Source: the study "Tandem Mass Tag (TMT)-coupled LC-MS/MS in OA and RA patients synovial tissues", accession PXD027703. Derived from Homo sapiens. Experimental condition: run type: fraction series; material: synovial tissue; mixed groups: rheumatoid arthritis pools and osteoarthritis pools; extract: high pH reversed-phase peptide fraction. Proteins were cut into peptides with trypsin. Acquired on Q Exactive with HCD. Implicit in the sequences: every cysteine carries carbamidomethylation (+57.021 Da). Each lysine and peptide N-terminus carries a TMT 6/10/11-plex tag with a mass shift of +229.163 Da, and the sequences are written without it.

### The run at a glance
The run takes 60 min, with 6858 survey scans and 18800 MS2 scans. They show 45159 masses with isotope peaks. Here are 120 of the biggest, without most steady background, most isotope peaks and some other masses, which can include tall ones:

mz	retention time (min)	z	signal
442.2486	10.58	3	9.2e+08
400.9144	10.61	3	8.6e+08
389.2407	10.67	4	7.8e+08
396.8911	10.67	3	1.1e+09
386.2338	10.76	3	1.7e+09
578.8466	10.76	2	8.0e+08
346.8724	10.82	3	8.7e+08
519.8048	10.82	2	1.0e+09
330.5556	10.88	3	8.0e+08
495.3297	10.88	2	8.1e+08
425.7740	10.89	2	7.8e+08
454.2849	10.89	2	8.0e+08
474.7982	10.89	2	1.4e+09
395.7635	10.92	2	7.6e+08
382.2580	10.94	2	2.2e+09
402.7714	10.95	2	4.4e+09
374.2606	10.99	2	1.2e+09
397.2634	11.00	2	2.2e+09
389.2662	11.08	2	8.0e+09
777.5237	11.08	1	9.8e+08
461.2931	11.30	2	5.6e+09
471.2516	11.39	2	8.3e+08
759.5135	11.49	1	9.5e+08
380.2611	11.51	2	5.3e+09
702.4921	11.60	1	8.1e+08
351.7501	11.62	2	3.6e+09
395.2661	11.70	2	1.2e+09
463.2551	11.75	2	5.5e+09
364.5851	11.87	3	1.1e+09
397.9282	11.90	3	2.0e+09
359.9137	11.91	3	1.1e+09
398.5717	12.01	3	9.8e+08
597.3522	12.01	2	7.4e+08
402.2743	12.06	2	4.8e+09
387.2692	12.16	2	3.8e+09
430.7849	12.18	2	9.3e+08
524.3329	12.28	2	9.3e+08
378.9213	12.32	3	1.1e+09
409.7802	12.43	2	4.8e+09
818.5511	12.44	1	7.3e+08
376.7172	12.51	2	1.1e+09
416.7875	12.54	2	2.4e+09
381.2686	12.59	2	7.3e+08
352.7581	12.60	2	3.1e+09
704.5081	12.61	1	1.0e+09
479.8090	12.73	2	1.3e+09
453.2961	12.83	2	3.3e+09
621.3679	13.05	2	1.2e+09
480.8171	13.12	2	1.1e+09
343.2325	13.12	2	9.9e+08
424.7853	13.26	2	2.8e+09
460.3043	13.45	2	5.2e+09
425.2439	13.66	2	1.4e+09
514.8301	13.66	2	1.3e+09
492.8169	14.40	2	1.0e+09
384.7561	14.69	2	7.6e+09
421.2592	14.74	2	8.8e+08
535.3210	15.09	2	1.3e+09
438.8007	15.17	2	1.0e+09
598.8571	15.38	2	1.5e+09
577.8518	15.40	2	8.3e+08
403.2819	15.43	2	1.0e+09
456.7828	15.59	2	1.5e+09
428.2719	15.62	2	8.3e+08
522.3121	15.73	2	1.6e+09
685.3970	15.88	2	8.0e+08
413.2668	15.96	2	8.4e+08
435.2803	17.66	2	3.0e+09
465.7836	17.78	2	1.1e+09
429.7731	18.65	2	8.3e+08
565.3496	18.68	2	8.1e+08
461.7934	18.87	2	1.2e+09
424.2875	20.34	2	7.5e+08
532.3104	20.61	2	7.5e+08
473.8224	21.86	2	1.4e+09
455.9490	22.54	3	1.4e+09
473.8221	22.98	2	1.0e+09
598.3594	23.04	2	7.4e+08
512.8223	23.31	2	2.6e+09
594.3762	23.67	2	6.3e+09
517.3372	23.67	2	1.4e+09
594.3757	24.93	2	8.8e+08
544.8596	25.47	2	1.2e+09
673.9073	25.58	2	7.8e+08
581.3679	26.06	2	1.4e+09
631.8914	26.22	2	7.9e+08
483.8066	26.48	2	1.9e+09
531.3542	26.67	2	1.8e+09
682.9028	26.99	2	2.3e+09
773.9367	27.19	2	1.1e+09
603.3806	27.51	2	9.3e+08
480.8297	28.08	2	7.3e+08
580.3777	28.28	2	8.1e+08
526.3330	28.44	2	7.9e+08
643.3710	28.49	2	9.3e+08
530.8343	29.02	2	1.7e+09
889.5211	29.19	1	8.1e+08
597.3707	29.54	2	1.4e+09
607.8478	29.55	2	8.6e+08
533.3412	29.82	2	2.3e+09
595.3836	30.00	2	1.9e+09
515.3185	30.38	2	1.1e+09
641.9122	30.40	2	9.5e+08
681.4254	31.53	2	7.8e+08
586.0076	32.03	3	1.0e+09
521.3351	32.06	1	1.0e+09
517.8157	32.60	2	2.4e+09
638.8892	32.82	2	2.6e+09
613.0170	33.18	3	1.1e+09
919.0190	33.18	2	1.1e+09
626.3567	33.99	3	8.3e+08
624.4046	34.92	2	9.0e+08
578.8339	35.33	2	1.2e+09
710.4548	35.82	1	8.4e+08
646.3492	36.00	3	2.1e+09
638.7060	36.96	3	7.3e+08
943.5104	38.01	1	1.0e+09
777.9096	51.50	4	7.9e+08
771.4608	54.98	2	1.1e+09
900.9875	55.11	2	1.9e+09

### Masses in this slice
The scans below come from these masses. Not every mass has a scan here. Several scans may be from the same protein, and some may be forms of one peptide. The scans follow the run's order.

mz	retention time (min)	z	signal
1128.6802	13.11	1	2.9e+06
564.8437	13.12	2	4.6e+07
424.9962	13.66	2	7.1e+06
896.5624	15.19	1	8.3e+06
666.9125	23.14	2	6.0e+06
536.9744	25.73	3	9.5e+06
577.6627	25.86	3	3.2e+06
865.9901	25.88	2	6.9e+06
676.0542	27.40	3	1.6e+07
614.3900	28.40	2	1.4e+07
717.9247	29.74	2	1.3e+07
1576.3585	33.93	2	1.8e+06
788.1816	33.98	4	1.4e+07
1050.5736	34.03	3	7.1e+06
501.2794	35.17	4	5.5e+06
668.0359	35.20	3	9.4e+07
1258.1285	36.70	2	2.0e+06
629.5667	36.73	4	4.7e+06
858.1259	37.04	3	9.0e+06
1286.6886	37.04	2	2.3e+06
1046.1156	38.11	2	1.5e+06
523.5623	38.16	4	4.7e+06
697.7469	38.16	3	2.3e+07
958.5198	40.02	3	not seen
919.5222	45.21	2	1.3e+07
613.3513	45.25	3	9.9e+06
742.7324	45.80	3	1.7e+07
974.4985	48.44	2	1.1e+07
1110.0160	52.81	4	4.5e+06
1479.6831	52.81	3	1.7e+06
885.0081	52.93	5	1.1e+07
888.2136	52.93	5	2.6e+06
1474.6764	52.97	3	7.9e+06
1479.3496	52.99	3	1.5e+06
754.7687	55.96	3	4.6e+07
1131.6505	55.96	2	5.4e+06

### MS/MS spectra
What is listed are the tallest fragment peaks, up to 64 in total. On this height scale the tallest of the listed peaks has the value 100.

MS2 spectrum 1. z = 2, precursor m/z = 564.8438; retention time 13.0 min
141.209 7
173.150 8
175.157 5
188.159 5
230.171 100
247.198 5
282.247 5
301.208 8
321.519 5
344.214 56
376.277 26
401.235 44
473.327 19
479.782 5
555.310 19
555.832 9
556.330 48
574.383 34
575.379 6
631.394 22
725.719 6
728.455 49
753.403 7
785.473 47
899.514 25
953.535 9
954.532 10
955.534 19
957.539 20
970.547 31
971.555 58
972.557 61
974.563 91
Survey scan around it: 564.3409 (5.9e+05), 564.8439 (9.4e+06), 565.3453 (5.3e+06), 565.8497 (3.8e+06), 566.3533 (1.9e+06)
Shortlist:
- NGPGPTK (almost certain)
Peak annotations: whole tag 230.171, b1 344.214, y1 376.277, b2 401.235, b4 555.310, p-H2O++ 555.832, p-NH3++ 556.330, y3 574.383, y4 631.394, y5 728.455, b6 753.403, y6 785.473

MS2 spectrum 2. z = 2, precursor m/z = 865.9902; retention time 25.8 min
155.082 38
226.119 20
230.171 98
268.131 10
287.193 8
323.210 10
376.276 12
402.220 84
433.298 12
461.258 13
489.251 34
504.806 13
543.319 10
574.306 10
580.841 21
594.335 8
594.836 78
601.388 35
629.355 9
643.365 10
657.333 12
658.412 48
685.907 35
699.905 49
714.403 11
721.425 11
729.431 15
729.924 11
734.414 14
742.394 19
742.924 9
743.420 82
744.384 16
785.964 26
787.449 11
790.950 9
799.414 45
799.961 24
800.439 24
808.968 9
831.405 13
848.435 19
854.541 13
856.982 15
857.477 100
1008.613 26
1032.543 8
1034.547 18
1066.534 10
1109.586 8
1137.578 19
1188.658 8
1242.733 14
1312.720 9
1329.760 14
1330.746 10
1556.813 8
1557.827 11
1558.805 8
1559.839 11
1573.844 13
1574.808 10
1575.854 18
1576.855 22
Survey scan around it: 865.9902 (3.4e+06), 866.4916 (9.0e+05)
Shortlist:
- GDSPASSKPISIN (almost certain)
Peak annotations: whole tag 230.171, b1 287.193, b2 402.220, a3 461.258, b3 489.251, y5 543.319, b8++ 594.836, b9++ 643.365, b5 657.333, b10++ 699.905, b11-H2O++ 734.414, b11++ 743.420, b6 744.384, b12-H2O++ 790.950, b12++ 799.961, b7 831.405, p-H2O++ 856.982, p-NH3++ 857.477, b8 1188.658, y10 1242.733, y11-NH3 1312.720, y11 1329.760

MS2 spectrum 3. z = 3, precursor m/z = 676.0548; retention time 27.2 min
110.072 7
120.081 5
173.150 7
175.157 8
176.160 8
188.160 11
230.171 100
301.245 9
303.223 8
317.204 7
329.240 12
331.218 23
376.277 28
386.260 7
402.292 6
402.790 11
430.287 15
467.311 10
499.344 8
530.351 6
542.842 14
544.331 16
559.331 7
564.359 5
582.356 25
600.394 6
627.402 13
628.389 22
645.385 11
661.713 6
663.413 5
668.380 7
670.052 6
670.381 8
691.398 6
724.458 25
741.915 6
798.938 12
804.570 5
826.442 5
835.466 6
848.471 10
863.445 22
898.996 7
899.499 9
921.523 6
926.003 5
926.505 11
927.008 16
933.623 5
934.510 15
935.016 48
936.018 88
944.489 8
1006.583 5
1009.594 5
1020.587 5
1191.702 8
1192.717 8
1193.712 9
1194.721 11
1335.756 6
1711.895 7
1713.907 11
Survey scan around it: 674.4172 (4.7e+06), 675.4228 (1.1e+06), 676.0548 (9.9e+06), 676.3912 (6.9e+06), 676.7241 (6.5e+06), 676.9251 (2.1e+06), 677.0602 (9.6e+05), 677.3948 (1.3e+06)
Shortlist:
- TVNFGDTEEAKK (almost certain)
Peak annotations: imm. F 120.081, whole tag 230.171, a1 303.223, b1 331.218, y1 376.277, a2 402.292, y3++ 402.790, b2 430.287, y4++ 467.311, b3 544.331, y6++ 582.356, y8++ 668.380, p-H2O+++ 670.052, p-NH3+++ 670.381, b4 691.398, y9++ 741.915, y10++ 798.938, y3 804.570, y11++ 848.471, b6 863.445, y4 933.623, y8 1335.756

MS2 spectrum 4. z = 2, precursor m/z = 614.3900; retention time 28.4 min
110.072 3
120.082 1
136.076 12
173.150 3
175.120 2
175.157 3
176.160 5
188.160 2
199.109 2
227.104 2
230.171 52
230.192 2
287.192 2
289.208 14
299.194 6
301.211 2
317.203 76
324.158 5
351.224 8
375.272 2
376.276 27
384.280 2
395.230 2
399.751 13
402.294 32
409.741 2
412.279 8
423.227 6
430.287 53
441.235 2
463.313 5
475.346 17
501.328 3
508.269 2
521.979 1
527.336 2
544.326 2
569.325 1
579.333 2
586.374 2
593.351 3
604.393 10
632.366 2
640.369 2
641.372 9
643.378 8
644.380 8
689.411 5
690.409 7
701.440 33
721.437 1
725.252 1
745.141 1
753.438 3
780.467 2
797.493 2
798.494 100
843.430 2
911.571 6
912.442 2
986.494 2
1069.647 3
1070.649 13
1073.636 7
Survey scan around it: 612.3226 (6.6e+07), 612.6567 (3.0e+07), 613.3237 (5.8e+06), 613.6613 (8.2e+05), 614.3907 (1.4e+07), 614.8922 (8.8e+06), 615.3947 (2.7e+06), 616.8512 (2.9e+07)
Shortlist:
- SIPPEVK (almost certain)
Peak annotations: internal PE-CO 199.109, internal PE 227.104, whole tag 230.171, a1 289.208, b1 317.203, internal PPE 324.158, y4++ 351.224, y1 376.276, y5++ 399.751, a2 402.294, b2-H2O 412.279, internal PPEV 423.227, b2 430.287, y2 475.346, b3 527.336, y3-H2O 586.374, y3 604.393, y4 701.440, b5 753.438, y5 798.494, y6 911.571

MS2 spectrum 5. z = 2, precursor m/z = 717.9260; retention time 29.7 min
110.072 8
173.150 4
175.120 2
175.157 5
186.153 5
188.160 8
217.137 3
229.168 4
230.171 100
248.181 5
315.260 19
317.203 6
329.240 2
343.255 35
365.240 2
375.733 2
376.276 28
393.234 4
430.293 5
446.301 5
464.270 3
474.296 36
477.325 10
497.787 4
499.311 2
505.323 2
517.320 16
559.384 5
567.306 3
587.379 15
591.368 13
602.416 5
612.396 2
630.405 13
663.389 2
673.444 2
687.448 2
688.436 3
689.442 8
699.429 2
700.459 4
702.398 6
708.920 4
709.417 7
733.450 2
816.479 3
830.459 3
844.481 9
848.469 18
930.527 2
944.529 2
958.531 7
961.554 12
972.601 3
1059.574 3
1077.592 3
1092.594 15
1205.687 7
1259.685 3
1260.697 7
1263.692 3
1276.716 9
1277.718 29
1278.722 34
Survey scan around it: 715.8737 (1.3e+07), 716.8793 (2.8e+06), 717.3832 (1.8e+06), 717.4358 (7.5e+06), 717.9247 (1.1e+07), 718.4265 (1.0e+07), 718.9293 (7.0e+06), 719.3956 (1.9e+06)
Shortlist:
- LMIEQNTK (almost certain)
Peak annotations: whole tag 230.171, a1 315.260, b1 343.255, y1 376.276, a2 446.301, b2 474.296, y2 477.325, a3 559.384, b3 587.379, y3 591.368, y4-NH3 702.398, p-H2O++ 708.920, p-NH3++ 709.417, y5-H2O 830.459, b5 844.481, y5 848.469, a6 930.527, y6-NH3 944.529, b6 958.531, y6 961.554, b7 1059.574, y7 1092.594

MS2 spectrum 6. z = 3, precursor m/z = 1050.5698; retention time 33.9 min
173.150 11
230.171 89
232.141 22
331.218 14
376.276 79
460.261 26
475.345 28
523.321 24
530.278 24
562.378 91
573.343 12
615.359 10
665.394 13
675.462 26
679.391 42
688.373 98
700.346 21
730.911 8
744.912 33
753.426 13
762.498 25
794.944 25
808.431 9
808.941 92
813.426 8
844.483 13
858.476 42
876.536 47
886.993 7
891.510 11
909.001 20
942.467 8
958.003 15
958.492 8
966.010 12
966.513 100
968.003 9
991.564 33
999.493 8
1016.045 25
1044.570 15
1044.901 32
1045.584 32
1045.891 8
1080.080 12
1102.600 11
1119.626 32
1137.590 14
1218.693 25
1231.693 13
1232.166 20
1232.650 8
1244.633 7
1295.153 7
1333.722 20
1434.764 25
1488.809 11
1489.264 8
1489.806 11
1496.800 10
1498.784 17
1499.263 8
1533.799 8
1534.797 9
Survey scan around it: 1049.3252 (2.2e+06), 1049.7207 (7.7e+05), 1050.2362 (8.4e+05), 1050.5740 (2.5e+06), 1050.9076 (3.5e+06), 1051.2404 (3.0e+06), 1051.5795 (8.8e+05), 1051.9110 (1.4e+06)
Shortlist:
- TEIDKPSQMQVTDVQDNSISVK (almost certain)
Peak annotations: whole tag 230.171, b1 331.218, y1 376.276, b2 460.261, y2 475.345, b5++ 523.321, y3 562.378, b3 573.343, b7++ 615.359, y4 675.462, b8++ 679.391, b4 688.373, b9++ 744.912, y5 762.498, b10++ 808.941, b11++ 858.476, y6 876.536, b12++ 909.001, b13-NH3++ 958.003, b13++ 966.513, y7 991.564, b14++ 1016.045, p-H2O+++ 1044.570, p-NH3+++ 1044.901, b15++ 1080.080, y8-NH3 1102.600, y8 1119.626, b16++ 1137.590, y9 1218.693, y10 1333.722, y11 1434.764, b9 1488.809, b9 isotope 1489.806

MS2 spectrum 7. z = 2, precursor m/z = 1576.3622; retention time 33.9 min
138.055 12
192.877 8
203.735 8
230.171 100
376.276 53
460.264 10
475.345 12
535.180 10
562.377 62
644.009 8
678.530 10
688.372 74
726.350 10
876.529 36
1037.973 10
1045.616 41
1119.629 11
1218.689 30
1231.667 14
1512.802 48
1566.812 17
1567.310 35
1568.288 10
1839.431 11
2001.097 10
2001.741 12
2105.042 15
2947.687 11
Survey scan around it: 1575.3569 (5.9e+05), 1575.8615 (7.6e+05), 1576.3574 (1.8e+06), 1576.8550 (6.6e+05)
Shortlist:
- TEIDKPSQMQVTDVQDNSISVK selected as M+2 (highly likely)
Peak annotations: whole tag 230.171, y1 376.276, b2 460.264, y2 475.345, y3 562.377, b4 688.372, y6 876.529, b5 1045.616, y8 1119.629, y9 1218.689, y18++ 1231.667, p-NH3++ 1566.812, p-NH3++ isotope 1567.310, y17 2105.042

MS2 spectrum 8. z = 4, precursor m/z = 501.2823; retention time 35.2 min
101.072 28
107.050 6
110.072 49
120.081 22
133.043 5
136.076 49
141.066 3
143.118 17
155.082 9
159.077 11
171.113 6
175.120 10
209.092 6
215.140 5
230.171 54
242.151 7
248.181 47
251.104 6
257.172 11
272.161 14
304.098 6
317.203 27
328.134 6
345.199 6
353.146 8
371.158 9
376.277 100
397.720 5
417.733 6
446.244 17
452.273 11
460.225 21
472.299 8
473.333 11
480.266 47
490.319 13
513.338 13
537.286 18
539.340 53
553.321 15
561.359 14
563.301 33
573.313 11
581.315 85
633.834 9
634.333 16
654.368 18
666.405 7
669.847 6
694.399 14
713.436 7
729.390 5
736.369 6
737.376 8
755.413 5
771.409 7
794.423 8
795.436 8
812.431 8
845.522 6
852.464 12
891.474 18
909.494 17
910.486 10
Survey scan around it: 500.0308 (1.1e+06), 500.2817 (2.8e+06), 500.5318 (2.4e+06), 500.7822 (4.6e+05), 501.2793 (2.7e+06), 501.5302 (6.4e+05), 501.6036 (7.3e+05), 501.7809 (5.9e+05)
Shortlist:
- SYTITGLQPGTDYK (highly likely)
Peak annotations: imm. Q 101.072, imm. Y 136.076, internal TG-H2O 141.066, internal GL-CO 143.118, internal PG 155.082, internal TG 159.077, internal GL 171.113, internal TI 215.140, whole tag 230.171, internal LQ 242.151, internal ITG 272.161, b1 317.203, internal PGTD 371.158, y1 376.277, y5-H2O++ 397.720, y6-H2O++ 446.244, a2 452.273, b2 480.266, y2 539.340, a3 553.321, b3-H2O 563.301, b3 581.315, y3 654.368, a4 666.405, b4 694.399, y4 755.413, y5-H2O 794.423, y5 812.431, b6 852.464, y6-H2O 891.474, y6 909.494

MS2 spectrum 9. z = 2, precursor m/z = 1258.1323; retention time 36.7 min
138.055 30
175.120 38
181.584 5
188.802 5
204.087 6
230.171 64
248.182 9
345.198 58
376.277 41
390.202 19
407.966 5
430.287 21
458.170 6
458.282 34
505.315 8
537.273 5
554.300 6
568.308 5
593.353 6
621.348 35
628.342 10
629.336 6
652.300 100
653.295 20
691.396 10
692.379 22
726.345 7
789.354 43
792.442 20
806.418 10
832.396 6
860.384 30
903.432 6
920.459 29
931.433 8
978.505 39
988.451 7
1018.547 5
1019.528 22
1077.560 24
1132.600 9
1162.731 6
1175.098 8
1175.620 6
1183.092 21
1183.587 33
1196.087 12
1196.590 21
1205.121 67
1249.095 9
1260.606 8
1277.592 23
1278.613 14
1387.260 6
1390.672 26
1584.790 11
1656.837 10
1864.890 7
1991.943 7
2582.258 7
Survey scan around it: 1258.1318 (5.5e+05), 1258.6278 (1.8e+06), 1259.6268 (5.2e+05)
Shortlist:
- CFDHAAGTSYVVGETWEK (highly likely)
Peak annotations: whole tag 230.171, y1 376.277, b1 390.202, y2 505.315, b2 537.273, b3 652.300, y3 691.396, b4 789.354, y4 792.442, a5 832.396, b5 860.384, a6 903.432, b6 931.433, y6 978.505, b7 988.451, y7 1077.560, p-H2O++ 1249.095, y12 1584.790

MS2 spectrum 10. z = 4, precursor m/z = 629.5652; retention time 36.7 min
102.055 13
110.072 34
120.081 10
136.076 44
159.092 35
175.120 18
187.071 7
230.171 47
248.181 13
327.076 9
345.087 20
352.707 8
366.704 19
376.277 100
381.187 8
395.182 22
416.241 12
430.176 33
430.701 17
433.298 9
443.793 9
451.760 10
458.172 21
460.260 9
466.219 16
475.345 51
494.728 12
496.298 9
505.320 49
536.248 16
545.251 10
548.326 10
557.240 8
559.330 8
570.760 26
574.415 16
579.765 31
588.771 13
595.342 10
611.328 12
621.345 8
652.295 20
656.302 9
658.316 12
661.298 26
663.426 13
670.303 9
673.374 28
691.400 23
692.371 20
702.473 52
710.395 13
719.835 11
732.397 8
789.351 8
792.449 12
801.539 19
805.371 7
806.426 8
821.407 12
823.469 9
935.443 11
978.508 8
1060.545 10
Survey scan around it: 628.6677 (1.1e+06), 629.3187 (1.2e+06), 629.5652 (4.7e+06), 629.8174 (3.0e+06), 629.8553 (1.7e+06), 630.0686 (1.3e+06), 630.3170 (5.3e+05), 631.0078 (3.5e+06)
The same neutral mass as scan 9, in a different charge state and at about the same time. The peaks in common include scan 9's b3, b4, y1, y2, y3, y4 and y6.
Shortlist:
- CFDHAAGTSYVVGETWEK (almost certain)
Peak annotations: imm. E 102.055, imm. H 110.072, imm. F 120.081, imm. Y 136.076, imm. W 159.092, internal GE 187.071, whole tag 230.171, y1 376.277, b4++ 395.182, b5++ 430.701, b6++ 466.219, b7++ 494.728, y2 505.320, b8-H2O++ 536.248, b8++ 545.251, b9-H2O++ 579.765, b9++ 588.771, b3 652.295, b10-H2O++ 661.298, b10++ 670.303, y3 691.400, b11++ 719.835, b4 789.351, y4 792.449, y6 978.508, y7-NH3 1060.545

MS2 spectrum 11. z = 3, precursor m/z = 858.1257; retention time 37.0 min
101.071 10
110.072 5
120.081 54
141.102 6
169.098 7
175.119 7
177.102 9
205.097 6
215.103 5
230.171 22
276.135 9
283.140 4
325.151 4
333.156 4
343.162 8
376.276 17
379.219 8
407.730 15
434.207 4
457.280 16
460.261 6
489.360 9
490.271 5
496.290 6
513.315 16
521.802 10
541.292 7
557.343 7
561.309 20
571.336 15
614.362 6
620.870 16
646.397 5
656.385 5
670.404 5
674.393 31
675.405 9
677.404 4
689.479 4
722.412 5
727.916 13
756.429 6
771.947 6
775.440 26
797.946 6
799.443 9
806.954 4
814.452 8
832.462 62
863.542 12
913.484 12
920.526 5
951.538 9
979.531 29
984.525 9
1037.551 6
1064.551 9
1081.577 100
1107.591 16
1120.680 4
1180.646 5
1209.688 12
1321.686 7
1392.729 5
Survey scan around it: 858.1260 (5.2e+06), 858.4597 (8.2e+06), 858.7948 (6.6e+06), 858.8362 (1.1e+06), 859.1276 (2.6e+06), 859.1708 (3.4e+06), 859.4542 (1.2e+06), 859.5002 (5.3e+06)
Shortlist:
- TETITGFQVDAVPANGQTPIQR (almost certain)
Peak annotations: imm. Q 101.071, imm. F 120.081, internal PA-CO 141.102, internal PA 169.098, y1 175.119, internal GF-CO 177.102, internal GF 205.097, internal VD 215.103, whole tag 230.171, internal FQ 276.135, internal PAN 283.140, internal GFQ 333.156, internal QVD 343.162, internal TGFQ 434.207, b2 460.261, y4-NH3 496.290, y4 513.315, y10++ 541.292, b3 561.309, y5 614.362, a4 646.397, b4-H2O 656.385, b4 674.393, b5 775.440, y7 799.443, b6-H2O 814.452, b6 832.462, y8 913.484, a7 951.538, b7 979.531, y9 984.525, y10-NH3 1064.551, y10 1081.577, b8 1107.591, y11 1180.646, b10 1321.686, b11 1392.729

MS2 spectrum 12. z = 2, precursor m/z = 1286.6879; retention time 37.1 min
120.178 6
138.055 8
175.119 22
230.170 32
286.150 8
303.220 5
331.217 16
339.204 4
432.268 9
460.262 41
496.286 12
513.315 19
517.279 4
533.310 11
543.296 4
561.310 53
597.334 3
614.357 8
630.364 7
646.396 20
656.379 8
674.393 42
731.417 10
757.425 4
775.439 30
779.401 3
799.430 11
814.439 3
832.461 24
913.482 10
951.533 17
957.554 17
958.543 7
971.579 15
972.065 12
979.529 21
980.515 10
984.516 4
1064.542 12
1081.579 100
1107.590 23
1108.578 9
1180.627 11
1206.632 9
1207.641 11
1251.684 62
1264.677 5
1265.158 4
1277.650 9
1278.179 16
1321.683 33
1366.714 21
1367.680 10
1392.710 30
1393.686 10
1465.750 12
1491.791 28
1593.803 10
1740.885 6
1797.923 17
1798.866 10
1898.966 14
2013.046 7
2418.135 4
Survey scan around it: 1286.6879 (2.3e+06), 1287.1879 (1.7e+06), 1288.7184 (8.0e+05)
The same neutral mass as scan 11, at another charge and at about the same time. Recurring here: that scan's y1, y4, y5, y7, y8, y9, y10 and y11.
Shortlist:
- TETITGFQVDAVPANGQTPIQR (almost certain)
Peak annotations: y1 175.119, whole tag 230.170, y2-NH3 286.150, a1 303.220, b1 331.217, internal PIQ 339.204, a2 432.268, b2 460.262, y4-NH3 496.286, y4 513.315, a3 533.310, b3-H2O 543.296, b3 561.310, y5-NH3 597.334, y5 614.357, a4 646.396, b4-H2O 656.379, b4 674.393, b5-H2O 757.425, b5 775.439, y7 799.430, b6-H2O 814.439, b6 832.461, y8 913.482, a7 951.533, b7 979.529, y9 984.516, y10-NH3 1064.542, y10 1081.579, b8 1107.590, y11 1180.627, y12 1251.684, p-NH3++ 1278.179, b10 1321.683, y13 1366.714, b11 1392.710, y14 1465.750, b12 1491.791, y16 1740.885, y17 1797.923, y18 1898.966

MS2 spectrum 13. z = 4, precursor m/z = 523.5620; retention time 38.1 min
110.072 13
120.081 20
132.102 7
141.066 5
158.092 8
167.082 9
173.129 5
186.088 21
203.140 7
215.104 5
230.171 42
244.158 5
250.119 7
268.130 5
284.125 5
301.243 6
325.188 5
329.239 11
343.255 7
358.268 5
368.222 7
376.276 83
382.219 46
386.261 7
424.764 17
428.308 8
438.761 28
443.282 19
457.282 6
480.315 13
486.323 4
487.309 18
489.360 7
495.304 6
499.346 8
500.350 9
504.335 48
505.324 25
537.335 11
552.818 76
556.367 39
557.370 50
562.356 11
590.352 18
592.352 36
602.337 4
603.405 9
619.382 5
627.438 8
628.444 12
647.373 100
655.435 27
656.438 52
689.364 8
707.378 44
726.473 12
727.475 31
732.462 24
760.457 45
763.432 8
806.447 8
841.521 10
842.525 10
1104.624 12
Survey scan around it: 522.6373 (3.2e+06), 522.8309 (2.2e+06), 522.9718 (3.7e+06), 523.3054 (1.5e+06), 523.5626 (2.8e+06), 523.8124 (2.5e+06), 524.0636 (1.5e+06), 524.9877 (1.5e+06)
Shortlist:
- LHGPEILDVPSTVQK (almost certain)
Peak annotations: imm. H 110.072, whole tag 230.171, y2-NH3++ 244.158, internal GPE 284.125, b1 343.255, y1-H2O 358.268, y1 376.276, b5++ 382.219, b6++ 438.761, b2 480.315, y2-H2O 486.323, y2-NH3 487.309, b7++ 495.304, y2 504.335, b3 537.335, b8++ 552.818, y3 603.405, b5 763.432, b8 1104.624

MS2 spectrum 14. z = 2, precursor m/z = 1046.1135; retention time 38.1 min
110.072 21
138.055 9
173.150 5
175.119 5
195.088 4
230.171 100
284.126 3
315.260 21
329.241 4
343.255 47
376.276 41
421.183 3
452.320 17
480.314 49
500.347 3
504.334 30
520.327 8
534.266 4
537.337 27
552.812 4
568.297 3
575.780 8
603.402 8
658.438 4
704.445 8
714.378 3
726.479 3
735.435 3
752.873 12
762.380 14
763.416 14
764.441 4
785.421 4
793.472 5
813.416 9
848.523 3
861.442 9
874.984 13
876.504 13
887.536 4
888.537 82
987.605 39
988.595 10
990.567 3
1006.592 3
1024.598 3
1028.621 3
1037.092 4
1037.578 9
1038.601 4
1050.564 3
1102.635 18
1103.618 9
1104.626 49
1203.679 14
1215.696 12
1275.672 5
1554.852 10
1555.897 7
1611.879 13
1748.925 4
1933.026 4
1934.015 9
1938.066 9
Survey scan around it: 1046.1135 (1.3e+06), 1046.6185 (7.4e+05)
The same neutral mass as scan 13, in a different charge state and at about the same time. Shared peaks include scan 13's b2, b3, b5, b8, b8++, y1, y2 and y3.
Shortlist:
- LHGPEILDVPSTVQK (almost certain)
Peak annotations: imm. H 110.072, internal HG 195.088, whole tag 230.171, internal GPE 284.126, a1 315.260, b1 343.255, y1 376.276, internal HGPE 421.183, a2 452.320, b2 480.314, y2 504.334, b3 537.337, b8++ 552.812, internal PEILD 568.297, y3 603.402, y4 704.445, a5 735.435, b5 763.416, a6 848.523, y14++ 874.984, b6 876.504, y6 888.537, y7 987.605, p-H2O++ 1037.092, y8 1102.635, b8 1104.626, b9 1203.679, y9 1215.696

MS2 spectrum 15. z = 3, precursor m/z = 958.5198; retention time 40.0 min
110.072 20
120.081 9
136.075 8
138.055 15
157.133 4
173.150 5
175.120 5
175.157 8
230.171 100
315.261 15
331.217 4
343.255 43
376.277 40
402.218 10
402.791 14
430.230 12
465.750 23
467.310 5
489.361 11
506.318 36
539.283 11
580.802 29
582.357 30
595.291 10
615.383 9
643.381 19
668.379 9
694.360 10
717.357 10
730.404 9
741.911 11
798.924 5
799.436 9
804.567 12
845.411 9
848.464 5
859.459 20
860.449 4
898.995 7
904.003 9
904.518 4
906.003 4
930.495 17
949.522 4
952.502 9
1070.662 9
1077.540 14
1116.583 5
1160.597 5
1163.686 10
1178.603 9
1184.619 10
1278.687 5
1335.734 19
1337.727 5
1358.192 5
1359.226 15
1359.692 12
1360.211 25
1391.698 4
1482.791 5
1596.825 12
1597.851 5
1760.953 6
Relative to scan 3, this peptide measures about 847.39 Da heavier. The peaks in common include that scan's y3++, y4++, y6++, y8, y8++, y9++, y10++ and y11++. Shifted by that mass: that scan's b1 to 1178.603 (b8 here), b3 to 1391.698 (b10 here).
Shortlist:
- LYHSEAFTVNFGDTEEAKK (almost certain)
Peak annotations: imm. H 110.072, imm. F 120.081, imm. Y 136.075, whole tag 230.171, a1 315.261, b1 343.255, y1 376.277, y3++ 402.791, b5++ 430.230, b6++ 465.750, y4++ 467.310, b2 506.318, b7++ 539.283, b8-H2O++ 580.802, y6++ 582.357, a3 615.383, b3 643.381, y8++ 668.379, b4 730.404, y9++ 741.911, y10++ 798.924, y3 804.567, y11++ 848.464, b5 859.459, y12++ 898.995, b6 930.495, p-H2O+++ 952.502, b7 1077.540, b8-H2O 1160.597, y6 1163.686, b8 1178.603, y17++ 1184.619, y8 1335.734, b10 1391.698

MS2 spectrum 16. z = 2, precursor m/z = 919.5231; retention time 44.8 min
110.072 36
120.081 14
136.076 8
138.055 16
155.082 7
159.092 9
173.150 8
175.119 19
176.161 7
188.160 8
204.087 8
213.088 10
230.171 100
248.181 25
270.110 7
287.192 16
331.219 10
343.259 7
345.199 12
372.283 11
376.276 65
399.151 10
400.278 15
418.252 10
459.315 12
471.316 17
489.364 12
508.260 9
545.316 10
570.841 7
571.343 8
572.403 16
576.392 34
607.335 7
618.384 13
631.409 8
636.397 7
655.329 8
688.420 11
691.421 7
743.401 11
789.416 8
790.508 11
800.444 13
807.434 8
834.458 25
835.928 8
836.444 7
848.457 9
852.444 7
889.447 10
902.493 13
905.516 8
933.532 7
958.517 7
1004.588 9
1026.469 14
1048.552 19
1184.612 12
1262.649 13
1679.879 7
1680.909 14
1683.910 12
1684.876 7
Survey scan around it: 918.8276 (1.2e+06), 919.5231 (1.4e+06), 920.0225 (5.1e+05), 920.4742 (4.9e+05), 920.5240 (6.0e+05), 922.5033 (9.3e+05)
Shortlist:
- GLAFTDVDVDSIK (almost certain)
Peak annotations: imm. F 120.081, whole tag 230.171, b1 287.192, a2 372.283, y1 376.276, b2 400.278, b3 471.316, y2 489.364, y3 576.392, b4 618.384, y4 691.421, b6 834.458, y6 905.516, b7 933.532, y7 1004.588, b8 1048.552, b10 1262.649

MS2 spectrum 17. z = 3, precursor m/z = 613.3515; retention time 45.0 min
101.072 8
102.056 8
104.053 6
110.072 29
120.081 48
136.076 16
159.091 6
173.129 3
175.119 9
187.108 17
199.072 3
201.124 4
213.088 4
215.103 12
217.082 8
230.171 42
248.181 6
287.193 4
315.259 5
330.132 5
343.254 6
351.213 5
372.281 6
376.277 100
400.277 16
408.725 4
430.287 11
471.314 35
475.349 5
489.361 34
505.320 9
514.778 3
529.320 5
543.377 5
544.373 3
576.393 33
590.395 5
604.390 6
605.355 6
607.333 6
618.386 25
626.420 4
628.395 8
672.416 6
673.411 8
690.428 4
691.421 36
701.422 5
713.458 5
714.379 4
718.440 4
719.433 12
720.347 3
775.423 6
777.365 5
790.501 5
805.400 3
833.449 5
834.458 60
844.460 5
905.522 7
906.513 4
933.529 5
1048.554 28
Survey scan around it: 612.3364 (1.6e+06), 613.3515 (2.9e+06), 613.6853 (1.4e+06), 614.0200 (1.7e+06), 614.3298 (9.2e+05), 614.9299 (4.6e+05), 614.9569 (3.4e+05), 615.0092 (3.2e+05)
The same neutral mass as scan 16, at another charge and at about the same time. The peaks in common include scan 16's b6, b7, b8, y1, y2, y3, y4 and y6.
Shortlist:
- GLAFTDVDVDSIK (almost certain)
Peak annotations: imm. F 120.081, internal SI-CO 173.129, internal DV-CO 187.108, internal TD-H2O 199.072, internal SI 201.124, internal DV 215.103, internal TD 217.082, whole tag 230.171, b1 287.193, internal DVD 330.132, a2 372.281, y1 376.277, b2 400.277, b3 471.314, y2 489.361, y3 576.393, b4 618.386, y4-H2O 673.411, y4 691.421, b5-H2O 701.422, b5 719.433, b6 834.458, y6 905.522, b7 933.529, b8 1048.554

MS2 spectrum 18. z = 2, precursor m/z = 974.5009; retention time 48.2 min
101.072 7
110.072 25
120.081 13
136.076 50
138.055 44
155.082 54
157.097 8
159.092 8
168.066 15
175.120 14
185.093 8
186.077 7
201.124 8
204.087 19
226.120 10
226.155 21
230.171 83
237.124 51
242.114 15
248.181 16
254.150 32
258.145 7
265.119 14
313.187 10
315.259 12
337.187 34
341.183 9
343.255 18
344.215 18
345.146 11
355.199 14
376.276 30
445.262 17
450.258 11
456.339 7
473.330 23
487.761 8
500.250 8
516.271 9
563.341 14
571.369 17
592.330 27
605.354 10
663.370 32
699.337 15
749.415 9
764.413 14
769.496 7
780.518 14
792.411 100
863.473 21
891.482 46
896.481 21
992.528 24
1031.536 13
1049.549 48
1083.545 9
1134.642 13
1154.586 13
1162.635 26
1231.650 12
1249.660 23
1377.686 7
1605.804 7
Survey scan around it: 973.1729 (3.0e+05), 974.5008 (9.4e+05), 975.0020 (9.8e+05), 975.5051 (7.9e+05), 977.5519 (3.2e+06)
Shortlist:
- NTFAEVTGLSPGVTYY (almost certain)
Peak annotations: imm. F 120.081, imm. Y 136.076, whole tag 230.171, internal SPG 242.114, internal PGV 254.150, internal VTG 258.145, internal SPGV 341.183, b1 344.215, y2 345.146, internal GLSP 355.199, b2 445.262, b3 592.330, b4 663.370, y6 699.337, a5 764.413, b5 792.411, b6 891.482, b7 992.528, b8-H2O 1031.536, b8 1049.549, a9 1134.642, b9 1162.635, b10-H2O 1231.650, b10 1249.660

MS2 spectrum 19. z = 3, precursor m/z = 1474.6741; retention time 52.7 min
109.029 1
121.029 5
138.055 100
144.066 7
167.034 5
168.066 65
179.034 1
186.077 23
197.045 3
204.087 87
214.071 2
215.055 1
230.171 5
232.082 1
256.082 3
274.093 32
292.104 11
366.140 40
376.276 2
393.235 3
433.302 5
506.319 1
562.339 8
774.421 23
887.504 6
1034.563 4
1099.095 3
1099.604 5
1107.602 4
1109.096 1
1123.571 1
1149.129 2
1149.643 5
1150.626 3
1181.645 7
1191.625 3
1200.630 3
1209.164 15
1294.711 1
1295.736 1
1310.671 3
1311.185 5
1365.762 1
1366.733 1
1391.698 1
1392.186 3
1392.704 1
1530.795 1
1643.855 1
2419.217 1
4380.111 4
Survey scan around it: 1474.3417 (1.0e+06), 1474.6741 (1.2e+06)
Shortlist:
- YLGNATAIFFLPDEGK, glycosylated (about 2206 Da of glycan, composition uncertain), taking the precursor as the M+2 isotope peak (highly likely)
Peak annotations: oxonium HexNAc fragment 138.055, oxonium HexNAc fragment 144.066, oxonium HexNAc-2H2O 168.066, oxonium HexNAc-H2O 186.077, oxonium HexNAc 204.087, whole tag 230.171, oxonium NeuAc-H2O 274.093, oxonium NeuAc 292.104, oxonium HexHexNAc 366.140, y1 376.276, b1 393.235, y2 433.302, b2 506.319, y3 562.339, y5 774.421, y6 887.504, y7 1034.563, Y0++ 1107.602, y8 1181.645, Y1++ 1209.164, y9 1294.711, y10 1365.762

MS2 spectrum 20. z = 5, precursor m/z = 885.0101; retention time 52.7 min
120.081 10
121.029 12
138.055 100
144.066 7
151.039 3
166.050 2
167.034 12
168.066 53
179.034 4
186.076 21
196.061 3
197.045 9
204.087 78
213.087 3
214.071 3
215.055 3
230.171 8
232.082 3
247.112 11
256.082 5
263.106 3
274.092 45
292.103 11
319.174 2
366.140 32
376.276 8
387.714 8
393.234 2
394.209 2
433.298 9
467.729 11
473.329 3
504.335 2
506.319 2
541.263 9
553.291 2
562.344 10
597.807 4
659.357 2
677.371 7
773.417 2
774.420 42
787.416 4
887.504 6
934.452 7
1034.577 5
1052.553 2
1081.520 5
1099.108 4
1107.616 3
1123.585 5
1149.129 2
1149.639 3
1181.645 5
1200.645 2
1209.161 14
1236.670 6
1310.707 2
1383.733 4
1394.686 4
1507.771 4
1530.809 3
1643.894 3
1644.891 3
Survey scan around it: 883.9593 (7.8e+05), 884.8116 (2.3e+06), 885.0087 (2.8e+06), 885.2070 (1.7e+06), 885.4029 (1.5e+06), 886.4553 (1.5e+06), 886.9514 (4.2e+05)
Shortlist:
- YLGN[Glycan:HexNAc4Hex5NeuAc2]ATAIFFLPDEGK selected as M+2 (highly likely)
Peak annotations: imm. F 120.081, oxonium HexNAc fragment 138.055, oxonium HexNAc fragment 144.066, oxonium HexNAc-2H2O 168.066, oxonium HexNAc-H2O 186.076, oxonium HexNAc 204.087, internal PD 213.087, whole tag 230.171, oxonium NeuAc-H2O 274.092, oxonium NeuAc 292.103, oxonium HexHexNAc 366.140, y1 376.276, y5++ 387.714, b1 393.234, y2 433.298, b2 506.319, y3 562.344, y4-H2O 659.357, y5 774.420, y6 887.504, y7 1034.577, Y0++ 1107.616, y8 1181.645, Y1++ 1209.161, b10-NH3 1310.707

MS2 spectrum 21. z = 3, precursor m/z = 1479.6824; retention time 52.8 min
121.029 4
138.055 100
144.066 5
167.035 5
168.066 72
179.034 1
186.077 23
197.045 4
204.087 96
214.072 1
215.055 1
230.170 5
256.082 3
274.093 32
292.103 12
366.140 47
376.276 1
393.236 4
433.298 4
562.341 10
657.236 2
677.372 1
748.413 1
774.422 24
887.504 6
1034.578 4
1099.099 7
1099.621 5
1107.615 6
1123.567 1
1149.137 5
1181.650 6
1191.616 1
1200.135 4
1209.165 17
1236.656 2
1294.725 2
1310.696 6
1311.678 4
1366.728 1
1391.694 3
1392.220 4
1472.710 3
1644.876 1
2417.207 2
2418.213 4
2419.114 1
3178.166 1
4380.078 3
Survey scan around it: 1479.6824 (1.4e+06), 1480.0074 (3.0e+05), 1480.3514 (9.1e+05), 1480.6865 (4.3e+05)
Shortlist:
- YLGNATAIFFLPDEGK plus an N-glycan near 2223 Da; its composition is open (highly likely)
Peak annotations: oxonium HexNAc fragment 138.055, oxonium HexNAc fragment 144.066, oxonium HexNAc-2H2O 168.066, oxonium HexNAc-H2O 186.077, oxonium HexNAc 204.087, whole tag 230.170, oxonium HexHexNAc 366.140, y1 376.276, b1 393.236, y2 433.298, y3 562.341, b5 748.413, y5 774.422, y6 887.504, y7 1034.578, Y0++ 1107.615, y8 1181.650, Y1++ 1209.165, y9 1294.725, b10-NH3 1310.696

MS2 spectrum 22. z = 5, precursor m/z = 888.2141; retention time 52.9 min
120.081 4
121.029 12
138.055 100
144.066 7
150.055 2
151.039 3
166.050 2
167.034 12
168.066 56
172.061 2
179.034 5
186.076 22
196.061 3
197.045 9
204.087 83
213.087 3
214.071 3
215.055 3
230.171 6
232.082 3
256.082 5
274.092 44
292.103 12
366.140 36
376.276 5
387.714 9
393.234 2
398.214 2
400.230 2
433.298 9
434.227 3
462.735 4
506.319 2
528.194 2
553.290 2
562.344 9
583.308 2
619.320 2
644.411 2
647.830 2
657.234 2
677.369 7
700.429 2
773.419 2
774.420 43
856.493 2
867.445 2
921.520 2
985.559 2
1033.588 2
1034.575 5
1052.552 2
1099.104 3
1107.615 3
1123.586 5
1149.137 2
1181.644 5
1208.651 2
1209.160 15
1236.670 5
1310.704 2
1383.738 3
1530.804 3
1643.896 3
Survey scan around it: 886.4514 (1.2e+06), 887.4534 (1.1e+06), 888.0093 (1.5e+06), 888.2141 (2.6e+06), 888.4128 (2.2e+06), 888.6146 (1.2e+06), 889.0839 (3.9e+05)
Shortlist:
- YLGNATAIFFLPDEGK plus an N-glycan near 2223 Da; its composition is open (highly likely)
Peak annotations: imm. F 120.081, oxonium HexNAc fragment 138.055, oxonium HexNAc fragment 144.066, oxonium HexNAc-2H2O 168.066, oxonium HexNAc-H2O 186.076, oxonium HexNAc 204.087, internal PD 213.087, whole tag 230.171, oxonium HexHexNAc 366.140, y1 376.276, y5++ 387.714, b1 393.234, y2 433.298, b2 506.319, oxonium Hex2HexNAc 528.194, y3 562.344, y5 774.420, b8 1033.588, y7 1034.575, Y0++ 1107.615, y8 1181.644, Y1++ 1209.160, b10-NH3 1310.704

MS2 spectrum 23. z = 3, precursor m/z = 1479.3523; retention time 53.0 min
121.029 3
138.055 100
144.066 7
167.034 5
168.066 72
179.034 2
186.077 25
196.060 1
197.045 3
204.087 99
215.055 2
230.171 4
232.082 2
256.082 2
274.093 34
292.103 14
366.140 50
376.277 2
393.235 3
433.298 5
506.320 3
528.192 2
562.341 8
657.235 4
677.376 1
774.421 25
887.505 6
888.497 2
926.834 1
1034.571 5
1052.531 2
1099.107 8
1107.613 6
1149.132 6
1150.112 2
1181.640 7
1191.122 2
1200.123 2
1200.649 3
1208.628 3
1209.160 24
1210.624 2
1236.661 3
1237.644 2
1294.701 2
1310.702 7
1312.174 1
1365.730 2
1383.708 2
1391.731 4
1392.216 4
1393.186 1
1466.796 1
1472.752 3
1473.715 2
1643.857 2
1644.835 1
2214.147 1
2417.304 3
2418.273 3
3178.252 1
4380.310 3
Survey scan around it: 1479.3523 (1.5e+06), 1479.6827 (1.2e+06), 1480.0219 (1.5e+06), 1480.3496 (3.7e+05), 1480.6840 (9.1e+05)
Shortlist:
- YLGNATAIFFLPDEGK, glycosylated (about 2222 Da of glycan, composition uncertain) (highly likely)
Peak annotations: oxonium HexNAc fragment 138.055, oxonium HexNAc fragment 144.066, oxonium HexNAc-2H2O 168.066, oxonium HexNAc-H2O 186.077, oxonium HexNAc 204.087, whole tag 230.171, oxonium NeuAc-H2O 274.093, oxonium NeuAc 292.103, oxonium HexHexNAc 366.140, y1 376.277, b1 393.235, y2 433.298, b2 506.320, oxonium Hex2HexNAc 528.192, y3 562.341, oxonium HexHexNAcNeuAc 657.235, b4 677.376, y5 774.421, y6 887.505, y7 1034.571, Y0++ 1107.613, y8 1181.640, Y1++ 1209.160, b10-NH3 1310.702, Y3++ 1391.731, y11 1466.796, Y4++ 1472.752, Y1 2417.304

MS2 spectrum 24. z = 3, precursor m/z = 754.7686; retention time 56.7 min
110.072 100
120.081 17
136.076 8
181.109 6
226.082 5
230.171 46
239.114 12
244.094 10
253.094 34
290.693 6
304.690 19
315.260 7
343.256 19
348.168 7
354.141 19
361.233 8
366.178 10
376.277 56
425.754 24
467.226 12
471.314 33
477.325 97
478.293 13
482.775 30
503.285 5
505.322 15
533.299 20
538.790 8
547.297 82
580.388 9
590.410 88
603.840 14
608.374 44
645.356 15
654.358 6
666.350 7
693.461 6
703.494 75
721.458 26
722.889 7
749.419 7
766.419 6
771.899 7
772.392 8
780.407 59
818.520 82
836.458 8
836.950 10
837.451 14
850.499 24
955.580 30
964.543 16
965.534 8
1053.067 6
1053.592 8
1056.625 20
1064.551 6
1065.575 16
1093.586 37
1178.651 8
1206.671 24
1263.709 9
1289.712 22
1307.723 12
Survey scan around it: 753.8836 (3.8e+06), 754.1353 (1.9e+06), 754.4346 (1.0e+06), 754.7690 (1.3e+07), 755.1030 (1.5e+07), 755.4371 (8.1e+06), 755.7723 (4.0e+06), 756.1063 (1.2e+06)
Shortlist:
- LQHLENELTHDIITK (almost certain)
Peak annotations: imm. H 110.072, internal EN-H2O 226.082, whole tag 230.171, internal TH 239.114, internal EN 244.094, internal HD 253.094, b3++ 304.690, a1 315.260, b1 343.256, internal THD 354.141, b4++ 361.233, internal HDI 366.178, y1 376.277, b5++ 425.754, internal LTHD 467.226, b2 471.314, y2 477.325, y6++ 478.293, b6++ 482.775, b7++ 547.297, y3 590.410, b8++ 603.840, b3 608.374, b9-H2O++ 645.356, b9++ 654.358, a4 693.461, y4 703.494, b4 721.458, b10++ 722.889, b11-NH3++ 771.899, b11++ 780.407, y5 818.520, b12++ 836.950, b12++ isotope 837.451, b5 850.499, y6 955.580, b6 964.543, y7 1056.625, b7 1093.586, b8 1206.671, b9-H2O 1289.712, b9 1307.723

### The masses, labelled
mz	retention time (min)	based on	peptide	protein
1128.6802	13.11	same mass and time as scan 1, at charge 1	NGPGPTK	FN1
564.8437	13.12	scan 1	NGPGPTK	FN1
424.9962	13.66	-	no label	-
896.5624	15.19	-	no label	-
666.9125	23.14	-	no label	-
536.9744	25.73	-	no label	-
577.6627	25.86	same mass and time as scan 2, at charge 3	GDSPASSKPISIN	FN1
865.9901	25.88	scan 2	GDSPASSKPISIN	FN1
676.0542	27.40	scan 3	TVNFGDTEEAKK	SERPINA1
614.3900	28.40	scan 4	SIPPEVK	SERPINA1 (or a close relative)
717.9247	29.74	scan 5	LMIEQNTK	SERPINA1
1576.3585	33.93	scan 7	TEIDKPSQMQVTDVQDNSISVK selected as M+2	FN1
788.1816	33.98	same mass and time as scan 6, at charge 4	TEIDKPSQMQVTDVQDNSISVK	FN1
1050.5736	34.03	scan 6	TEIDKPSQMQVTDVQDNSISVK	FN1
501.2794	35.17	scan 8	SYTITGLQPGTDYK	FN1
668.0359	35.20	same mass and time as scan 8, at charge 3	SYTITGLQPGTDYK	FN1
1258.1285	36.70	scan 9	CFDHAAGTSYVVGETWEK	FN1
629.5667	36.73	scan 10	CFDHAAGTSYVVGETWEK	FN1
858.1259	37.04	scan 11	TETITGFQVDAVPANGQTPIQR	FN1
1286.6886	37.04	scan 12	TETITGFQVDAVPANGQTPIQR	FN1
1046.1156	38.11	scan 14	LHGPEILDVPSTVQK	FN1
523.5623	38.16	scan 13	LHGPEILDVPSTVQK	FN1
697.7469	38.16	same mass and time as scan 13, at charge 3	LHGPEILDVPSTVQK	FN1
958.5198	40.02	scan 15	LYHSEAFTVNFGDTEEAKK	SERPINA1
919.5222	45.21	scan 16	GLAFTDVDVDSIK	FN1
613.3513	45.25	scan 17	GLAFTDVDVDSIK	FN1
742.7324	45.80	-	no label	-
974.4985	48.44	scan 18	NTFAEVTGLSPGVTYY	FN1
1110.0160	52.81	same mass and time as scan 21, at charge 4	YLGNATAIFFLPDEGK carrying about 2223 Da of N-glycan of unsettled composition	SERPINA1
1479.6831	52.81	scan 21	YLGNATAIFFLPDEGK, glycosylated (about 2223 Da of glycan, composition uncertain)	SERPINA1
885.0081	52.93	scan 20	YLGN[Glycan:HexNAc4Hex5NeuAc2]ATAIFFLPDEGK selected as M+2	SERPINA1
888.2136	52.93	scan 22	YLGNATAIFFLPDEGK, glycosylated (about 2223 Da of glycan, composition uncertain)	SERPINA1
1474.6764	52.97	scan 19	YLGNATAIFFLPDEGK, glycosylated (about 2206 Da of glycan, composition uncertain), taking the precursor as the M+2 isotope peak	SERPINA1
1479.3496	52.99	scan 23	YLGNATAIFFLPDEGK, glycosylated (about 2222 Da of glycan, composition uncertain)	SERPINA1
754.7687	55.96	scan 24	LQHLENELTHDIITK	SERPINA1
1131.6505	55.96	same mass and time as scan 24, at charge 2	LQHLENELTHDIITK	SERPINA1

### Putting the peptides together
- Scans 1, 2, 6, 7, 8, 9, 10, 11, 12, 13, 14, 16, 17 and 18: 9 peptides of Fibronectin (FN1, P02751). These scans cover residues 186-203, 959-974, 1616-1628, 1631-1652, 1671-1677, 1728-1740, 1929-1950, 1958-1971 and 2096-2110 of its 2477 residues.
- Scans 3, 4, 5, 15, 19, 20, 21, 22, 23 and 24: 6 peptides of Alpha-1-antitrypsin (SERPINA1, P01009). These scans cover residues 161-179, 268-298, 383-389 and 397-404 of its 418 residues. 1 of the peptides could also come from a close relative.